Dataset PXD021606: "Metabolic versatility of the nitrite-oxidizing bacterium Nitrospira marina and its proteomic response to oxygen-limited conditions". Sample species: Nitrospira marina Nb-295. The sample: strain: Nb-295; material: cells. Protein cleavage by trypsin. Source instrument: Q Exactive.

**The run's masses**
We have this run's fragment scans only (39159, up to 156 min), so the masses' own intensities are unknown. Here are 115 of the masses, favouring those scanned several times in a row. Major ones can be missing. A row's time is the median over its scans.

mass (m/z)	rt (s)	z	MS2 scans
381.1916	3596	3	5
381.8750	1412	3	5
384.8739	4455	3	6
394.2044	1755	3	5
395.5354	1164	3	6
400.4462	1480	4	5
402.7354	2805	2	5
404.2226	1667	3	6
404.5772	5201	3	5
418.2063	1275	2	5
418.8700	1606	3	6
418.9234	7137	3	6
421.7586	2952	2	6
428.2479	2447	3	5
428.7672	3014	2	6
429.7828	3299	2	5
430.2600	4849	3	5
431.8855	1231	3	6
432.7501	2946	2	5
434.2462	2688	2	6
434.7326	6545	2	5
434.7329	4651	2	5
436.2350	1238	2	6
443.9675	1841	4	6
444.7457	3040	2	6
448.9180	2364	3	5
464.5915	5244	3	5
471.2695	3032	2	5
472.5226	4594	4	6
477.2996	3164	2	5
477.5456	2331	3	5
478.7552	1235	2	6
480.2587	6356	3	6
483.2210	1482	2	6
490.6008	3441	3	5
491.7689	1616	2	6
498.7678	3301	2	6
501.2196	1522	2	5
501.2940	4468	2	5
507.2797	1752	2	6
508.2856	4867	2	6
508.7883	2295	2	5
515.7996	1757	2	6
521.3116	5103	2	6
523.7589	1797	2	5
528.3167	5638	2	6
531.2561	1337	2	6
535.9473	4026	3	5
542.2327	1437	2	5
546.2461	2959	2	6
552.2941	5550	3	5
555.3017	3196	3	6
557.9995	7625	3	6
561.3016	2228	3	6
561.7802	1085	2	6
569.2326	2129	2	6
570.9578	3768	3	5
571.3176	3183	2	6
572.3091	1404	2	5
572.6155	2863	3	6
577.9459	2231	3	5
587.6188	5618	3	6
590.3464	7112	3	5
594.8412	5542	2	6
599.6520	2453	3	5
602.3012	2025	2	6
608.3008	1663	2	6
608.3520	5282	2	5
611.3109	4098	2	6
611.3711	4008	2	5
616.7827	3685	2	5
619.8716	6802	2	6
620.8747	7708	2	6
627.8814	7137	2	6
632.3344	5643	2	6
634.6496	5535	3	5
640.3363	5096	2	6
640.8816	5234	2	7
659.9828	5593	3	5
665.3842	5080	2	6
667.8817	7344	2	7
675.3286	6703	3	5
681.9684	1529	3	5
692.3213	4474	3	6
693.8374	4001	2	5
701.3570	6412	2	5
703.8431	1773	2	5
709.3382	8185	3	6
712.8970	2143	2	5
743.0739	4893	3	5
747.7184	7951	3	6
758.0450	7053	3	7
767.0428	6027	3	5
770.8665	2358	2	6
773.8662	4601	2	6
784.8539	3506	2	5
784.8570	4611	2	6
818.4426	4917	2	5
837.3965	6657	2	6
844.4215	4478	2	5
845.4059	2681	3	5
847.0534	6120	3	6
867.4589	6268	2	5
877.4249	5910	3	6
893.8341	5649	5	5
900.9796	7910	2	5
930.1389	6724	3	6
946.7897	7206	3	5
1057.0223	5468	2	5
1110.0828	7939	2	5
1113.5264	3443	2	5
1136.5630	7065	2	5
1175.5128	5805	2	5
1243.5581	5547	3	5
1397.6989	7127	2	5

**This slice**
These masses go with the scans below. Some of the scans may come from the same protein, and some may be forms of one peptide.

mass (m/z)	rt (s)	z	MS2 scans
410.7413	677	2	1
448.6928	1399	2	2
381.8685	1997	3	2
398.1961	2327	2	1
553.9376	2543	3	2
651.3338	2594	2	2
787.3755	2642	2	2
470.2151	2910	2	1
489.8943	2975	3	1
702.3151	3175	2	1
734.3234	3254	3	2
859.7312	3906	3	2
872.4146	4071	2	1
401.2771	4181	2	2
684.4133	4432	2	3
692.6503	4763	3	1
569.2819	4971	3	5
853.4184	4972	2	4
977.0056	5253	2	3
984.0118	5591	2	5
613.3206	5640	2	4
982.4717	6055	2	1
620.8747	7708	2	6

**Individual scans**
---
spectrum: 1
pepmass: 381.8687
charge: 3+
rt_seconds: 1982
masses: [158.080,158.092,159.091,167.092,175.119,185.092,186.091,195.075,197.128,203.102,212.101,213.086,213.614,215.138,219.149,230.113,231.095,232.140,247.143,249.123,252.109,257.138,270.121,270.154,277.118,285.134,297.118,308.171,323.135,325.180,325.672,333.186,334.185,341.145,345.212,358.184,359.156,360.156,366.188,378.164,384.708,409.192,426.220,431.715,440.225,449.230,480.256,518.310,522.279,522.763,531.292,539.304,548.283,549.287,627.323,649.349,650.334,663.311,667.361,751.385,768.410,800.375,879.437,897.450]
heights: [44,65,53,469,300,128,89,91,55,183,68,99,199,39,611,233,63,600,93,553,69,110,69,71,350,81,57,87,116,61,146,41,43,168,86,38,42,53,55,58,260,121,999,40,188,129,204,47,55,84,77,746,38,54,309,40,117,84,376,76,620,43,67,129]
Interpreted peaks: 175.119: y1, 232.140: y2, 426.220: y3, 213.614: y3 2+, 539.304: y4, 270.154: y4 2+, 667.361: y5, 334.185: y5 2+, 768.410: y6, 384.708: y6 2+, 897.450: y7, 449.230: y7 2+, 522.763: y8 2+, 247.143: b2, 158.092: y1-NH3, 409.192: y3-NH3, 522.279: y4-NH3, 650.334: y5-NH3, 325.672: y5-NH3 2+, 751.385: y6-NH3, 879.437: y7-H2O, 440.225: y7-H2O 2+, 219.149: a2, 203.102: internal ET-CO, 212.101: internal TQ-H2O, 213.086: internal ET-H2O, 230.113: internal TQ, 231.095: internal ET, 249.123: internal FE-CO, 252.109: internal H(+57.02)G, 277.118: internal FE, 308.171: internal IH(+57.02), 341.145: internal ETQ-H2O, 359.156: internal ETQ, 360.156: internal FET-H2O, 378.164: internal FET
Hits:
1. VFETQIH(+57.02)GR, 90%

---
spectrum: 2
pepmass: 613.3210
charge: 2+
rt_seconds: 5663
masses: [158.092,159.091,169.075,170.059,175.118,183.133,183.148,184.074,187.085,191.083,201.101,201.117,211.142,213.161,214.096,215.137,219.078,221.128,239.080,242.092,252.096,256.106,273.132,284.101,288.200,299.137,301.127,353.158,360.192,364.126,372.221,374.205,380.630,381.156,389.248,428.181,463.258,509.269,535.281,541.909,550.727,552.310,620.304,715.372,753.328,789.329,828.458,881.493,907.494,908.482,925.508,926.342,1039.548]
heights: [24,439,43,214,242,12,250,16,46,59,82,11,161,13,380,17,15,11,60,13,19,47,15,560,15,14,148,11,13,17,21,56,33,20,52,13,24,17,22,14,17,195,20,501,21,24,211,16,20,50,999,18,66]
Interpreted peaks: 175.118: y1, 288.200: y2, 389.248: y3, 552.310: y4, 715.372: y5, 828.458: y6, 925.508: y7, 463.258: y7 2+, 1039.548: y8, 301.127: b2, 158.092: y1-NH3, 372.221: y3-NH3, 535.281: y4-NH3, 907.494: y7-H2O, 908.482: y7-NH3, 284.101: b2-NH3, 381.156: b3-NH3, 273.132: a2, 183.148: internal PL-CO, 211.142: internal PL, 215.137: internal TI, 374.205: internal PLY, 428.181: internal YYT, 159.091: imm. W
Hits:
1. WNPLYYTIR, 99%

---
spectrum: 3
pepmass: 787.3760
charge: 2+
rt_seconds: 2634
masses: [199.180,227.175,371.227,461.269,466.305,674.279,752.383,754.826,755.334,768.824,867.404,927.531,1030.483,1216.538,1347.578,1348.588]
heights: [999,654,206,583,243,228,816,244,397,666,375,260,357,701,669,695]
Interpreted peaks: 752.383: y7, 867.404: y8, 1030.483: y9, 1216.538: y11, 1347.578: y12, 674.279: y12 2+, 227.175: b2, 199.180: a2, 1348.588: y12 13C
Hits:
1. IIMGEYDGAHQSPR, 90%

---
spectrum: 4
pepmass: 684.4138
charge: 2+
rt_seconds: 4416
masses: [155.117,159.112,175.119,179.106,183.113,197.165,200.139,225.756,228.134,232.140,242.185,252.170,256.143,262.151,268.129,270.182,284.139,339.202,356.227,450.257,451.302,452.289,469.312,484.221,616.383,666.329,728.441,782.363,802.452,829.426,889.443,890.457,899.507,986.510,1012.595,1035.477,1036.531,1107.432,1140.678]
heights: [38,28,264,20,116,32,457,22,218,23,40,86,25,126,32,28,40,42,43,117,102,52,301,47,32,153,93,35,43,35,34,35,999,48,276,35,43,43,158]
Interpreted peaks: 175.119: y1, 616.383: y5, 802.452: y6, 899.507: y7, 450.257: y7 2+, 1012.595: y8, 1140.678: y9, 228.134: b2, 356.227: b3, 469.312: b4, 339.202: b3-NH3, 451.302: b4-H2O, 452.289: b4-NH3, 200.139: a2, 242.185: internal IK, 256.143: internal PW-CO, 284.139: internal PW, 484.221: internal PWAE
Hits:
1. NIKLPWAEIKR, 99%

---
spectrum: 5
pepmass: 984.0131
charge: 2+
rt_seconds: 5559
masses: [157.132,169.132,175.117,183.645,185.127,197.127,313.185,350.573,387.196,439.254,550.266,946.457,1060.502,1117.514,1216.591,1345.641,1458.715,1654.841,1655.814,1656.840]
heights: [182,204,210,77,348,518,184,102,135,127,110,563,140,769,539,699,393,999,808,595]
Interpreted peaks: 175.117: y1, 387.196: y3, 550.266: y4, 946.457: y8, 1060.502: y9, 1117.514: y10, 1216.591: y11, 1345.641: y12, 1458.715: y13, 1654.841: y15, 185.127: b2, 313.185: b3, 157.132: a2, 169.132: internal PV-CO, 197.127: internal PV, 439.254: internal PVIE
Hits:
1. ALQPVIEVGNPLGEYPDR, 99%

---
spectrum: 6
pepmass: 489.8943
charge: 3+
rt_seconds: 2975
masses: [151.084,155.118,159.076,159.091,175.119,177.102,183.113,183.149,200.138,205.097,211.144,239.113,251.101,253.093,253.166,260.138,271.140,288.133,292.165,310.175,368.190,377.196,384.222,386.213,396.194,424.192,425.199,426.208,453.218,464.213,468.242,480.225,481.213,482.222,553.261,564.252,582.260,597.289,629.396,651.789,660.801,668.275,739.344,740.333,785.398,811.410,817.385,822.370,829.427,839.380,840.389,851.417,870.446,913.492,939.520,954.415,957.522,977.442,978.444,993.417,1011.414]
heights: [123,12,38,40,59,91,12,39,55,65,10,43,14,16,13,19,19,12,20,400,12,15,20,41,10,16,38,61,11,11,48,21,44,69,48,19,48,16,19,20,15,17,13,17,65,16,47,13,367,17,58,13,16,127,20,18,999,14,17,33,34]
Interpreted peaks: 310.175: y2, 425.199: y3, 482.222: y4, 553.261: y5, 739.344: y6, 840.389: y7, 977.442: y8, 660.801: y12 2+, 205.097: b2, 292.165: y2-H2O, 464.213: y4-H2O, 822.370: y7-H2O, 480.225: y8-H2O 2+, 651.789: y12-H2O 2+, 288.133: b3-H2O, 177.102: a2, 424.192: internal TGQH, 159.091: imm. W, 978.444: y8 13C
Hits:
1. FGTGQHTWAGN(+0.98)YK, 99%

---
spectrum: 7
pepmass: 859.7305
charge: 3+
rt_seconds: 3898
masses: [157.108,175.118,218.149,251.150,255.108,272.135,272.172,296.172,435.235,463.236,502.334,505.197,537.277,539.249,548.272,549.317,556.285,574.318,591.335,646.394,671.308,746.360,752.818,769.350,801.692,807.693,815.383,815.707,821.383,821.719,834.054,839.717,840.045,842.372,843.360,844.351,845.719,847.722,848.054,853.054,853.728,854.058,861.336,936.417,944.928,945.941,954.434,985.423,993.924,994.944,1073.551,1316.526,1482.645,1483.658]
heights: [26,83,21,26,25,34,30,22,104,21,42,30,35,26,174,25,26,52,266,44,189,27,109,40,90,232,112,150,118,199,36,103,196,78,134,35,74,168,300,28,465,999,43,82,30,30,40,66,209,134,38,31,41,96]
Interpreted peaks: 175.118: y1, 435.235: y3, 591.335: y4, 296.172: y4 2+, 1073.551: y9, 537.277: y9 2+, 769.350: y20 3+, 821.383: y21 3+, 272.135: b2, 556.285: b5, 671.308: b6, 843.360: b8, 752.818: b13 2+, 936.417: b17 2+, 993.924: b18 2+, 157.108: y1-H2O, 944.928: y16-H2O 2+, 255.108: b2-NH3, 853.728: precursor-H2O 3+, 854.058: precursor-NH3 3+, 821.719: y21 3+ 13C
Hits:
1. DRGINDGDYVYVDGNPVDRPYR and a sodium ion in place of a proton (+21.982 Da), position not fixed by the fragments, 40%
2. other, 60%

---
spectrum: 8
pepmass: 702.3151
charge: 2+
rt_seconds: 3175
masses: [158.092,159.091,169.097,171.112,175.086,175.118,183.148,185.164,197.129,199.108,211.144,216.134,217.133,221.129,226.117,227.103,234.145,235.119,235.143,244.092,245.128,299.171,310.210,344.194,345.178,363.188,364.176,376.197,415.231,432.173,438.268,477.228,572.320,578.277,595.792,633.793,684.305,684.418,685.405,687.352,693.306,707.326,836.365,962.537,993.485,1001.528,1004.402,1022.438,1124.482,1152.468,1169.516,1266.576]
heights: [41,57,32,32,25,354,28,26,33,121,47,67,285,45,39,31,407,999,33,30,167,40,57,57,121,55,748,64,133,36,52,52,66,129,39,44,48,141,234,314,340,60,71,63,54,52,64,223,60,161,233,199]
Interpreted peaks: 234.145: y2, 363.188: y3, 477.228: y4, 578.277: y5, 707.326: y6, 836.365: y7, 1022.438: y8, 1169.516: y9, 1266.576: y10, 633.793: y10 2+, 235.119: b2, 216.134: y2-H2O, 345.178: y3-H2O, 364.176: b3-H2O, 1152.468: b9-H2O, 693.306: precursor-H2O 2+, 217.133: internal PF-CO, 244.092: internal NE, 245.128: internal PF, 432.173: internal TNES, 159.091: imm. W
Hits:
1. HPFWEETNESK, 99%

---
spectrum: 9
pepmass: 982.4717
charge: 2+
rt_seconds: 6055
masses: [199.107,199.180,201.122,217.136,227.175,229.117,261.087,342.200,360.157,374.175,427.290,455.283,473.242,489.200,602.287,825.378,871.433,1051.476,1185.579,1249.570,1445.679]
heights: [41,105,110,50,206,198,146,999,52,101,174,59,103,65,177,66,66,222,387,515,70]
Interpreted peaks: 825.378: y7, 1051.476: y9, 1249.570: y11, 227.175: b2, 342.200: b3, 455.283: b4, 199.180: a2, 427.290: a4, 199.107: internal PT, 201.122: internal SL, 229.117: internal LD, 261.087: internal ME, 360.157: internal DIM, 374.175: internal IME, 473.242: internal LDIM, 489.200: internal DIME
Hits:
1. LLDIMEPTPETMDSLMK, 90%

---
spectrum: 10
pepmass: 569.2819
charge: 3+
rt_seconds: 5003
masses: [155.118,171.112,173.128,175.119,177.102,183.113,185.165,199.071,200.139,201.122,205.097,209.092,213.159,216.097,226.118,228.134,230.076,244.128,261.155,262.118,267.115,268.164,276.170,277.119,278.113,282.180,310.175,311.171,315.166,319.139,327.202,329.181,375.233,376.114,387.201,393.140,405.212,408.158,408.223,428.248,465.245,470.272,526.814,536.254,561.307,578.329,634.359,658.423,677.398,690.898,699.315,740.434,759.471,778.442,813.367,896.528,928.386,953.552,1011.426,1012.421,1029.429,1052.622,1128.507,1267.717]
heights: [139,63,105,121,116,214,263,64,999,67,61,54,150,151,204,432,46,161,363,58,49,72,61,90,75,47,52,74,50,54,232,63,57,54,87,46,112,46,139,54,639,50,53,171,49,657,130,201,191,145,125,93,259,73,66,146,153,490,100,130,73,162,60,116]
Interpreted peaks: 261.155: y2, 408.223: y3, 465.245: y4, 578.329: y5, 677.398: y6, 778.442: y7, 276.170: b2, 405.212: b3, 536.254: b4, 699.315: b5, 813.367: b6, 928.386: b7, 1029.429: b8, 1128.507: b9, 244.128: y2-NH3, 561.307: y5-NH3, 387.201: b3-H2O, 1011.426: b8-H2O, 319.139: internal GFN, 393.140: internal YND, 408.158: internal FEM
Hits:
1. KFEMYNDTVLGFNK, 99%

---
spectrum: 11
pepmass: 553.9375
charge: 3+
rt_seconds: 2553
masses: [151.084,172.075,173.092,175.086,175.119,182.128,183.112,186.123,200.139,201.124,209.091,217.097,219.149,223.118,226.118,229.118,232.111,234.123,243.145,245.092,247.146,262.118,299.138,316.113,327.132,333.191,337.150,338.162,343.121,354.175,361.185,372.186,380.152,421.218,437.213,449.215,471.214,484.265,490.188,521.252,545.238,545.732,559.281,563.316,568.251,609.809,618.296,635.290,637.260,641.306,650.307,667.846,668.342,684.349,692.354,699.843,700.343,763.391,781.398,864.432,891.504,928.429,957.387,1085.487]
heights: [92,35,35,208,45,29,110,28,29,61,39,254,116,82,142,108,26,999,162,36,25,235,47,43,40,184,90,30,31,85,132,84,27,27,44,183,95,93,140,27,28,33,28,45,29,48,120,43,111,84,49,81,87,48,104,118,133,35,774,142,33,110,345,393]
Interpreted peaks: 333.191: y2, 684.349: y5, 781.398: y6, 928.429: y7, 650.307: y10 2+, 699.843: y11 2+, 262.118: b2, 361.185: b3, 763.391: y6-H2O, 864.432: y7-CH4SO, 641.306: y10-H2O 2+, 667.846: y11-CH4SO 2+, 245.092: b2-NH3, 234.123: a2, 354.175: internal ENK-H2O, 372.186: internal ENK, 449.215: internal PE(+14.02)AH, 635.290: internal PE(+14.02)AHW, 668.342: y11-CH4SO 2+ 13C, 700.343: y11 2+ 13C
Hits:
1. NFVENKM(+15.99)PE(+14.02)AHWK, 50%
2. other, 50%

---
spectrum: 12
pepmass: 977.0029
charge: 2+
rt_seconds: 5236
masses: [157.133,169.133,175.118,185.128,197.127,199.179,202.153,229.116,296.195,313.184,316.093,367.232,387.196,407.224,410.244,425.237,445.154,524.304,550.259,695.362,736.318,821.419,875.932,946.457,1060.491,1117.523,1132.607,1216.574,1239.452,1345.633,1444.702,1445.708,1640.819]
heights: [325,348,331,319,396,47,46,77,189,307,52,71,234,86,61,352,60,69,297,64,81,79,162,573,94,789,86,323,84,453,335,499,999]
Interpreted peaks: 175.118: y1, 387.196: y3, 550.259: y4, 736.318: y6, 946.457: y8, 1060.491: y9, 1117.523: y10, 1216.574: y11, 1345.633: y12, 1444.702: y13, 1640.819: y15, 185.128: b2, 313.184: b3, 410.244: b4, 875.932: y16-H2O 2+, 157.133: a2, 169.133: internal PV-CO, 197.127: internal PV, 229.116: internal VE, 296.195: internal PVV, 425.237: internal PVVE, 524.304: internal PVVEV, 1445.708: y13 13C
Hits:
1. ALQPVVEVGNPLGEYPDR, 99%

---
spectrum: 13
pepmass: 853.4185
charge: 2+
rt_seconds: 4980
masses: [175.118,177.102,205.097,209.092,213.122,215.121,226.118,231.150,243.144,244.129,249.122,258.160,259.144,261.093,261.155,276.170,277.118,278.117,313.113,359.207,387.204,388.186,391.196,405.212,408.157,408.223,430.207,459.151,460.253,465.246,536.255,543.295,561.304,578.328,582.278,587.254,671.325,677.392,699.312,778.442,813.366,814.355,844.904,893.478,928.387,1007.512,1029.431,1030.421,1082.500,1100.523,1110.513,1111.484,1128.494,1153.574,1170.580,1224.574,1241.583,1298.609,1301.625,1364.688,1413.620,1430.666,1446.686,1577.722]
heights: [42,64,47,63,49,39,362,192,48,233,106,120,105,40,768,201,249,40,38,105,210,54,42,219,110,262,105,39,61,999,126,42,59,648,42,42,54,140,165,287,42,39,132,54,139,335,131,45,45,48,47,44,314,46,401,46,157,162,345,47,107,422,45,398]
Same neutral mass as scan 10, at another charge and at about the same time. The peaks in common include that scan's b8, b9, y2, y3, y4, y5, y6 and y7.
Interpreted peaks: 261.155: y2, 408.223: y3, 465.246: y4, 578.328: y5, 677.392: y6, 778.442: y7, 893.478: y8, 1007.512: y9, 1170.580: y10, 1301.625: y11, 1430.666: y12, 1577.722: y13, 276.170: b2, 405.212: b3, 536.255: b4, 699.312: b5, 813.366: b6, 928.387: b7, 1029.431: b8, 1128.494: b9, 1241.583: b10, 1298.609: b11, 243.144: y2-H2O, 244.129: y2-NH3, 391.196: y3-NH3, 561.304: y5-NH3, 1413.620: y12-NH3, 258.160: b2-H2O, 259.144: b2-NH3, 387.204: b3-H2O, 388.186: b3-NH3, 1111.484: b9-NH3, 1224.574: b10-NH3, 671.325: a5, 844.904: precursor-NH3 2+, 177.102: internal GF-CO, 205.097: internal GF, 249.122: internal FE-CO, 277.118: internal FE, 408.157: internal FEM
Hits:
1. KFEMYNDTVLGFNK, 99%

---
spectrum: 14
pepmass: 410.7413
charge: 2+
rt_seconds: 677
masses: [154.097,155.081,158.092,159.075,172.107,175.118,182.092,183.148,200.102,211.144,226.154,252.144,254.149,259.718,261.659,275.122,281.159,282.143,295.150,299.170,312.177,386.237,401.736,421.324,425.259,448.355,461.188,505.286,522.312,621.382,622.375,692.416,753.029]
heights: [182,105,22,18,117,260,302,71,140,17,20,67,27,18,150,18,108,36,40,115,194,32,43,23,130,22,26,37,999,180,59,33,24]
Interpreted peaks: 175.118: y1, 312.177: y2, 425.259: y3, 522.312: y4, 261.659: y4 2+, 621.382: y5, 692.416: y6, 200.102: b2, 299.170: b3, 158.092: y1-NH3, 295.150: y2-NH3, 505.286: y4-NH3, 182.092: b2-H2O, 281.159: b3-H2O, 282.143: b3-NH3, 172.107: a2, 401.736: precursor-H2O 2+, 183.148: internal PL-CO, 211.144: internal PL
Hits:
1. QAVPLHR, 99%

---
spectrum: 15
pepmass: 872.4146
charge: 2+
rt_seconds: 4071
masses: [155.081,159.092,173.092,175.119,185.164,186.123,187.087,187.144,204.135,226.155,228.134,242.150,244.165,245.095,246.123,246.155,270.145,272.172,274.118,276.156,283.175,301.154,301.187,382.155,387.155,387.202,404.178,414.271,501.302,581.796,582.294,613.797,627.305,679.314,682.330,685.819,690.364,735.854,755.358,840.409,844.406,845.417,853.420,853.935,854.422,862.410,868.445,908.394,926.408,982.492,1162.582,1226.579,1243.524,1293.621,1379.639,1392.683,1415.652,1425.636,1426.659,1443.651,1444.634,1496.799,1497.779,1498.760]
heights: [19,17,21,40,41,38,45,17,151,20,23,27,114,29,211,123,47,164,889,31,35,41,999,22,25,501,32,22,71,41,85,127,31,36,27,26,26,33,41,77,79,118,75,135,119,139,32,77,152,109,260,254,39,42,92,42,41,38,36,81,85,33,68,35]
Interpreted peaks: 204.135: y2, 301.187: y3, 414.271: y4, 501.302: y5, 982.492: y9, 1226.579: y11, 613.797: y11 2+, 679.314: y12 2+, 735.854: y13 2+, 274.118: b2, 387.202: b3, 1243.524: b10, 1443.651: b12, 186.123: y2-H2O, 283.175: y3-H2O, 1162.582: y11-CH4SO, 581.796: y11-CH4SO 2+, 1293.621: y12-CH4SO, 1379.639: b12-CH4SO, 1425.636: b12-H2O, 246.123: a2, 840.409: precursor-CH4SO 2+, 155.081: internal PG, 245.095: internal PM(+15.99), 382.155: internal PM(+15.99)H, 159.092: imm. W
Hits:
1. SWLMPM(+15.99)HQTDSLPGK, 99%

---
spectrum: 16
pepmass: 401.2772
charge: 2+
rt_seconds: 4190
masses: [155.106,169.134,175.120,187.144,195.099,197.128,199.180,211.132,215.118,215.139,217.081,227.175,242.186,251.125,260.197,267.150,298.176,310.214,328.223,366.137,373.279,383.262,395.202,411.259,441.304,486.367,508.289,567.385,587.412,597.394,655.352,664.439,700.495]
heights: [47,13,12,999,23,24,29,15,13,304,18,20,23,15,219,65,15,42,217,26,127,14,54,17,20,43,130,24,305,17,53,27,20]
Interpreted peaks: 260.197: y2, 373.279: y3, 486.367: y4, 587.412: y5, 700.495: y6, 215.139: b2, 242.186: y2-H2O, 197.128: b2-H2O, 298.176: b3-H2O, 411.259: b4-H2O, 187.144: a2, 199.180: internal II-CO, 227.175: internal II, 310.214: internal LTI-H2O, 328.223: internal LTI, 441.304: internal LTII
Hits:
1. TLTIIIK, 98%

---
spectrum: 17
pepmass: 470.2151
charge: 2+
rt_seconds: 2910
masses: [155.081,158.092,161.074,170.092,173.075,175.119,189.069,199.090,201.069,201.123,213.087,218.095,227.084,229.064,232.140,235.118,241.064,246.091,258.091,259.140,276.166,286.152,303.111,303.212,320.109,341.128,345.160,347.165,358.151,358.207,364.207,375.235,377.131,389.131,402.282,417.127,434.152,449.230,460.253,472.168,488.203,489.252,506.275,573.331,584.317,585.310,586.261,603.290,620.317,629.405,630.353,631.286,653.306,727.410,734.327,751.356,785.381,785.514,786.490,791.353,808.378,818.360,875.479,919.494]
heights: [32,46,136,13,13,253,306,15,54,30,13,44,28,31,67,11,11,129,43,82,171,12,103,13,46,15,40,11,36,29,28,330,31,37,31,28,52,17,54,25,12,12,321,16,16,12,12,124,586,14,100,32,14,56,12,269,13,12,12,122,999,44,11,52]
Interpreted peaks: 175.119: y1, 276.166: y2, 375.235: y3, 506.275: y4, 620.317: y5, 751.356: y6, 808.378: y7, 189.069: b2, 320.109: b3, 434.152: b4, 158.092: y1-NH3, 259.140: y2-NH3, 358.207: y3-NH3, 489.252: y4-NH3, 603.290: y5-NH3, 734.327: y6-NH3, 791.353: y7-NH3, 417.127: b4-NH3, 161.074: a2, 201.123: internal VT, 218.095: internal MN-CO, 246.091: internal MN, 303.111: internal GMN, 345.160: internal NMV, 377.131: internal MNM
Hits:
1. MGMNMVTR, 99%

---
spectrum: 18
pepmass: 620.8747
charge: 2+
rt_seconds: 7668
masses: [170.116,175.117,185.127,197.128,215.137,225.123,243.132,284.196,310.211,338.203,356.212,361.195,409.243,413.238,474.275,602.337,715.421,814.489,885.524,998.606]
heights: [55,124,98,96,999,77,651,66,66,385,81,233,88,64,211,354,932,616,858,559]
Interpreted peaks: 175.117: y1, 361.195: y2, 474.275: y3, 602.337: y4, 715.421: y5, 814.489: y6, 885.524: y7, 998.606: y8, 243.132: b2, 356.212: b3, 225.123: b2-H2O, 338.203: b3-H2O, 409.243: b4-H2O, 215.137: a2, 185.127: internal LA, 284.196: internal LAV
Hits:
1. ELLAVLQLWR, 99%

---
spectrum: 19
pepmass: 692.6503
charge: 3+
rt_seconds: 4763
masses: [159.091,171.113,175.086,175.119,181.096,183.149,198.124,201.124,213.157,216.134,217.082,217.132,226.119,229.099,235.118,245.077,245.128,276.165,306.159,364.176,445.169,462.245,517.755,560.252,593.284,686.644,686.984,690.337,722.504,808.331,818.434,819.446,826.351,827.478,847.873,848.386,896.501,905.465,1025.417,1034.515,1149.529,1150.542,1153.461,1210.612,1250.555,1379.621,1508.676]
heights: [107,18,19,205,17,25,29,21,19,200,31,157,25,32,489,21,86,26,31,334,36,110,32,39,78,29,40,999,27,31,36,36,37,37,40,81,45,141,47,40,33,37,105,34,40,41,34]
Relative to scan 8, the neutral mass is about 672.31 Da heavier. Shared peaks include that scan's b2. Moved by the same mass: that scan's y4 to 1149.529 (y9 here), y6 to 1379.621 (y11 here), y7 to 1508.676 (y12 here).
Interpreted peaks: 175.119: y1, 276.165: y2, 462.245: y3, 593.284: y4, 690.337: y5, 818.434: y6, 905.465: y7, 1034.515: y8, 517.755: y8 2+, 1149.529: y9, 1379.621: y11, 1508.676: y12, 847.873: y13 2+, 235.118: b2, 826.351: b6, 364.176: b3-H2O, 808.331: b6-H2O, 1153.461: b9-H2O, 686.644: precursor-H2O 3+, 198.124: internal SK-H2O, 216.134: internal SK, 217.082: internal TN(+0.98), 217.132: internal PF-CO, 229.099: internal PM, 245.077: internal N(+0.98)E, 245.128: internal PF, 445.169: internal WEE, 560.252: internal PFWE, 159.091: imm. W, 686.984: precursor-H2O 3+ 13C, 1150.542: y9 13C
Hits:
1. HPFWEETN(+0.98)ESKPMWTR, 99%

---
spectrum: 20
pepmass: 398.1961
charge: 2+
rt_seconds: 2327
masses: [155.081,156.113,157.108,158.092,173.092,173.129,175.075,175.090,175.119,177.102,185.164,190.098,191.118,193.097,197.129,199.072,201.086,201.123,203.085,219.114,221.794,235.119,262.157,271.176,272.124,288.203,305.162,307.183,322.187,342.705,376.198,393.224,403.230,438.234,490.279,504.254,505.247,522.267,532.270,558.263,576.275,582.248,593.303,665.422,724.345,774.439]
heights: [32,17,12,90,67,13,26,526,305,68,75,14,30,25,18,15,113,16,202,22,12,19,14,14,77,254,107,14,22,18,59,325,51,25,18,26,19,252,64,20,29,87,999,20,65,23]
Interpreted peaks: 175.119: y1, 322.187: y2, 393.224: y3, 522.267: y4, 593.303: y5, 724.345: y6, 203.085: b2, 157.108: y1-H2O, 158.092: y1-NH3, 305.162: y2-NH3, 376.198: y3-NH3, 504.254: y4-H2O, 576.275: y5-NH3, 175.090: a2, 173.092: internal AE-CO, 191.118: internal AF-CO, 201.086: internal AE, 219.114: internal AF, 272.124: internal AEA
Hits:
1. AMAEAFR, 99%

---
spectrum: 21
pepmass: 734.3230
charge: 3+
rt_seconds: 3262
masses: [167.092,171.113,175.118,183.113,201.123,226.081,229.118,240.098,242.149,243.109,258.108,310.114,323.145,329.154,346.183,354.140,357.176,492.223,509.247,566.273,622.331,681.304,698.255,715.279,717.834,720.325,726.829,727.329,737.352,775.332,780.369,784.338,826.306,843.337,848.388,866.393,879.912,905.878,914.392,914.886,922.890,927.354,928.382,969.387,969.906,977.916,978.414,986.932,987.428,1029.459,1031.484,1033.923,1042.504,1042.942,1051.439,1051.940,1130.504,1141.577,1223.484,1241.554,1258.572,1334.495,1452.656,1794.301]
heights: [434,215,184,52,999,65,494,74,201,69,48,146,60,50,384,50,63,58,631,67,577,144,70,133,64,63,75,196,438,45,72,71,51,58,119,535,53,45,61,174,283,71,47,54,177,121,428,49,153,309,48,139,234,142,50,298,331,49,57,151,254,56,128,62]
Interpreted peaks: 175.118: y1, 346.183: y3, 509.247: y4, 622.331: y5, 737.352: y6, 866.393: y7, 1029.459: y8, 1130.504: y9, 1258.572: y10, 1452.656: y11, 726.829: y11 2+, 784.338: y12 2+, 922.890: y14 2+, 986.932: y15 2+, 1051.439: y16 2+, 229.118: b2, 357.176: b3, 928.382: b14 2+, 329.154: y3-NH3, 492.223: y4-NH3, 720.325: y6-NH3, 848.388: y7-H2O, 1241.554: y10-NH3, 717.834: y11-H2O 2+, 775.332: y12-H2O 2+, 914.392: y14-NH3 2+, 977.916: y15-H2O 2+, 978.414: y15-NH3 2+, 1042.942: y16-NH3 2+, 201.123: a2, 240.098: internal EQ-H2O, 243.109: internal QN, 258.108: internal EQ, 310.114: internal DH(+57.02), 323.145: internal H(+57.02)Q
Hits:
1. VEQNYDH(+57.02)QTYEDLYGNR, 90%

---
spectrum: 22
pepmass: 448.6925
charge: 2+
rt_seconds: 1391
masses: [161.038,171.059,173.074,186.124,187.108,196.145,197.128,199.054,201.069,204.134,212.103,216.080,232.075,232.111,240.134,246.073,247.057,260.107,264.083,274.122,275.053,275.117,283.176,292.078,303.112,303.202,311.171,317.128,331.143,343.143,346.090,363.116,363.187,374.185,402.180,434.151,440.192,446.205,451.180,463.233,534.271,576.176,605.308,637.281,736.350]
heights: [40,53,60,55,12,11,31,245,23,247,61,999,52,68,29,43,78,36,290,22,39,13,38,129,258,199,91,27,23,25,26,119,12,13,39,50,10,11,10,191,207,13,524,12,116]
Interpreted peaks: 204.134: y2, 303.202: y3, 463.233: y4, 534.271: y5, 605.308: y6, 736.350: y7, 292.078: b2, 363.116: b3, 434.151: b4, 186.124: y2-H2O, 187.108: y2-NH3, 446.205: y4-NH3, 576.176: b5-H2O, 264.083: a2, 232.075: internal AC(+57.02), 232.111: internal C(+57.02)V-CO, 260.107: internal C(+57.02)V, 274.122: internal MAA, 303.112: internal AAC(+57.02), 317.128: internal C(+57.02)VG, 331.143: internal AC(+57.02)V, 402.180: internal AAC(+57.02)V
Hits:
1. C(+57.02)MAAC(+57.02)VGK, 99%

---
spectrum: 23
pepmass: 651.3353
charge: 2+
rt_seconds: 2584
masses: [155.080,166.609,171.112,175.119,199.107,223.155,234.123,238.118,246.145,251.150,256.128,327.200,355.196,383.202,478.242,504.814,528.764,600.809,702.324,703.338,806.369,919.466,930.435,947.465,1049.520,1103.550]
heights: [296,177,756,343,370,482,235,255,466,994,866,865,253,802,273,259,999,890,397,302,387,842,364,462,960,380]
Interpreted peaks: 246.145: y2, 383.202: y3, 947.465: y8, 1103.550: y10, 600.809: y11 2+, 199.107: b2, 256.128: b3, 355.196: b4, 806.369: b8, 919.466: b9, 528.764: b10 2+, 930.435: y8-NH3, 238.118: b3-H2O, 171.112: a2, 327.200: a4, 155.080: internal PG, 223.155: internal LH-CO, 251.150: internal LH
Hits:
1. TPGVGEHQLHIN, 50%
2. TPGVGEHQIHIN, 50%
The I/L forms fit the peaks equally well.

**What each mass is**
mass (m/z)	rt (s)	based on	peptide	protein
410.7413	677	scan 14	QAVPLHR	Putative Nitrite oxidoreductase, alpha subunit (A0A0K2GIY8)
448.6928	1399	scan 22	C(+57.02)MAAC(+57.02)VGK	nxrB
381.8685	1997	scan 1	VFETQIH(+57.02)GR	nxrB
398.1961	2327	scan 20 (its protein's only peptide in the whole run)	AMAEAFR	floA (rests on one peptide)
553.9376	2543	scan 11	NFVENKM(+15.99)PE(+14.02)AHWK (uncertain)	Putative Nitrite oxidoreductase, alpha subunit (A0A0K2GIY8), if the peptide is right
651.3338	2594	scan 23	TPGVGEHQLHIN (I or L uncertain)	Putative Nitrite oxidoreductase, alpha subunit (A0A0K2GIY8)
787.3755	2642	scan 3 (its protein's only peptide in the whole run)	IIMGEYDGAHQSPR	Putative Cytochrome c (A0A0K2G8B3) (rests on one peptide)
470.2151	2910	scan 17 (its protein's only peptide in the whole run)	MGMNMVTR	gnd (rests on one peptide)
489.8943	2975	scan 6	FGTGQHTWAGN(+0.98)YK	Putative Nitrite oxidoreductase, alpha subunit (A0A0K2GIY8)
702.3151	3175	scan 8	HPFWEETNESK	Putative Nitrite oxidoreductase, alpha subunit (A0A0K2GIY8)
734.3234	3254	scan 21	VEQNYDH(+57.02)QTYEDLYGNR	Putative Nitrite oxidoreductase, alpha subunit (A0A0K2GIY8)
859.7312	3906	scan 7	DRGINDGDYVYVDGNPVDRPYR plus a sodium ion in place of a proton (+21.982 Da), site not determined (only a guess)	Putative Nitrite oxidoreductase, alpha subunit (A0A0K2GIY8), if the peptide is right
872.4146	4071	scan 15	SWLMPM(+15.99)HQTDSLPGK	a variant or close relative of Putative Nitrite oxidoreductase, alpha subunit (A0A0K2GIY8)
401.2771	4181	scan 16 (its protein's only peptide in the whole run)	TLTIIIK	Outer membrane protein assembly factor BamE domain-containing protein (D8PEX4) (rests on one peptide)
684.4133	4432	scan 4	NIKLPWAEIKR	a variant or close relative of Putative Nitrite oxidoreductase, alpha subunit (A0A0K2GIY8)
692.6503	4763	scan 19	HPFWEETN(+0.98)ESKPMWTR	Putative Nitrite oxidoreductase, alpha subunit (A0A0K2GIY8)
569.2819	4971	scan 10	KFEMYNDTVLGFNK	nxrB
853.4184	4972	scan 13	KFEMYNDTVLGFNK	nxrB
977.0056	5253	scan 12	ALQPVVEVGNPLGEYPDR	Putative Nitrite oxidoreductase, alpha subunit (A0A0K2GIY8)
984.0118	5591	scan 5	ALQPVIEVGNPLGEYPDR	a variant or close relative of Putative Nitrite oxidoreductase, alpha subunit (A0A0K2GIY8)
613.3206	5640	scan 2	WNPLYYTIR	nxrB
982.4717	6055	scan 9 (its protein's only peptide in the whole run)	LLDIMEPTPETMDSLMK	rpsJ (rests on one peptide)
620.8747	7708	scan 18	ELLAVLQLWR	nxrB

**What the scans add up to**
- Scans 1, 2, 10, 13, 18 and 22: 5 peptides of Nitrite oxidoreductase beta subunit (nxrB, U6BKS5, Nitrospira marina). These scans cover residues 256-263, 283-291, 343-352 and 369-391 of its 399 residues.
- Scans 4, 5, 6, 8, 12, 14, 15, 19, 21 and 23: 10 peptides of Putative Nitrite oxidoreductase, alpha subunit (NITMOv2_4534, A0A0K2GIY8, Nitrospira moscoviensis) or of its close relatives. Scans 7 and 11 may belong here too.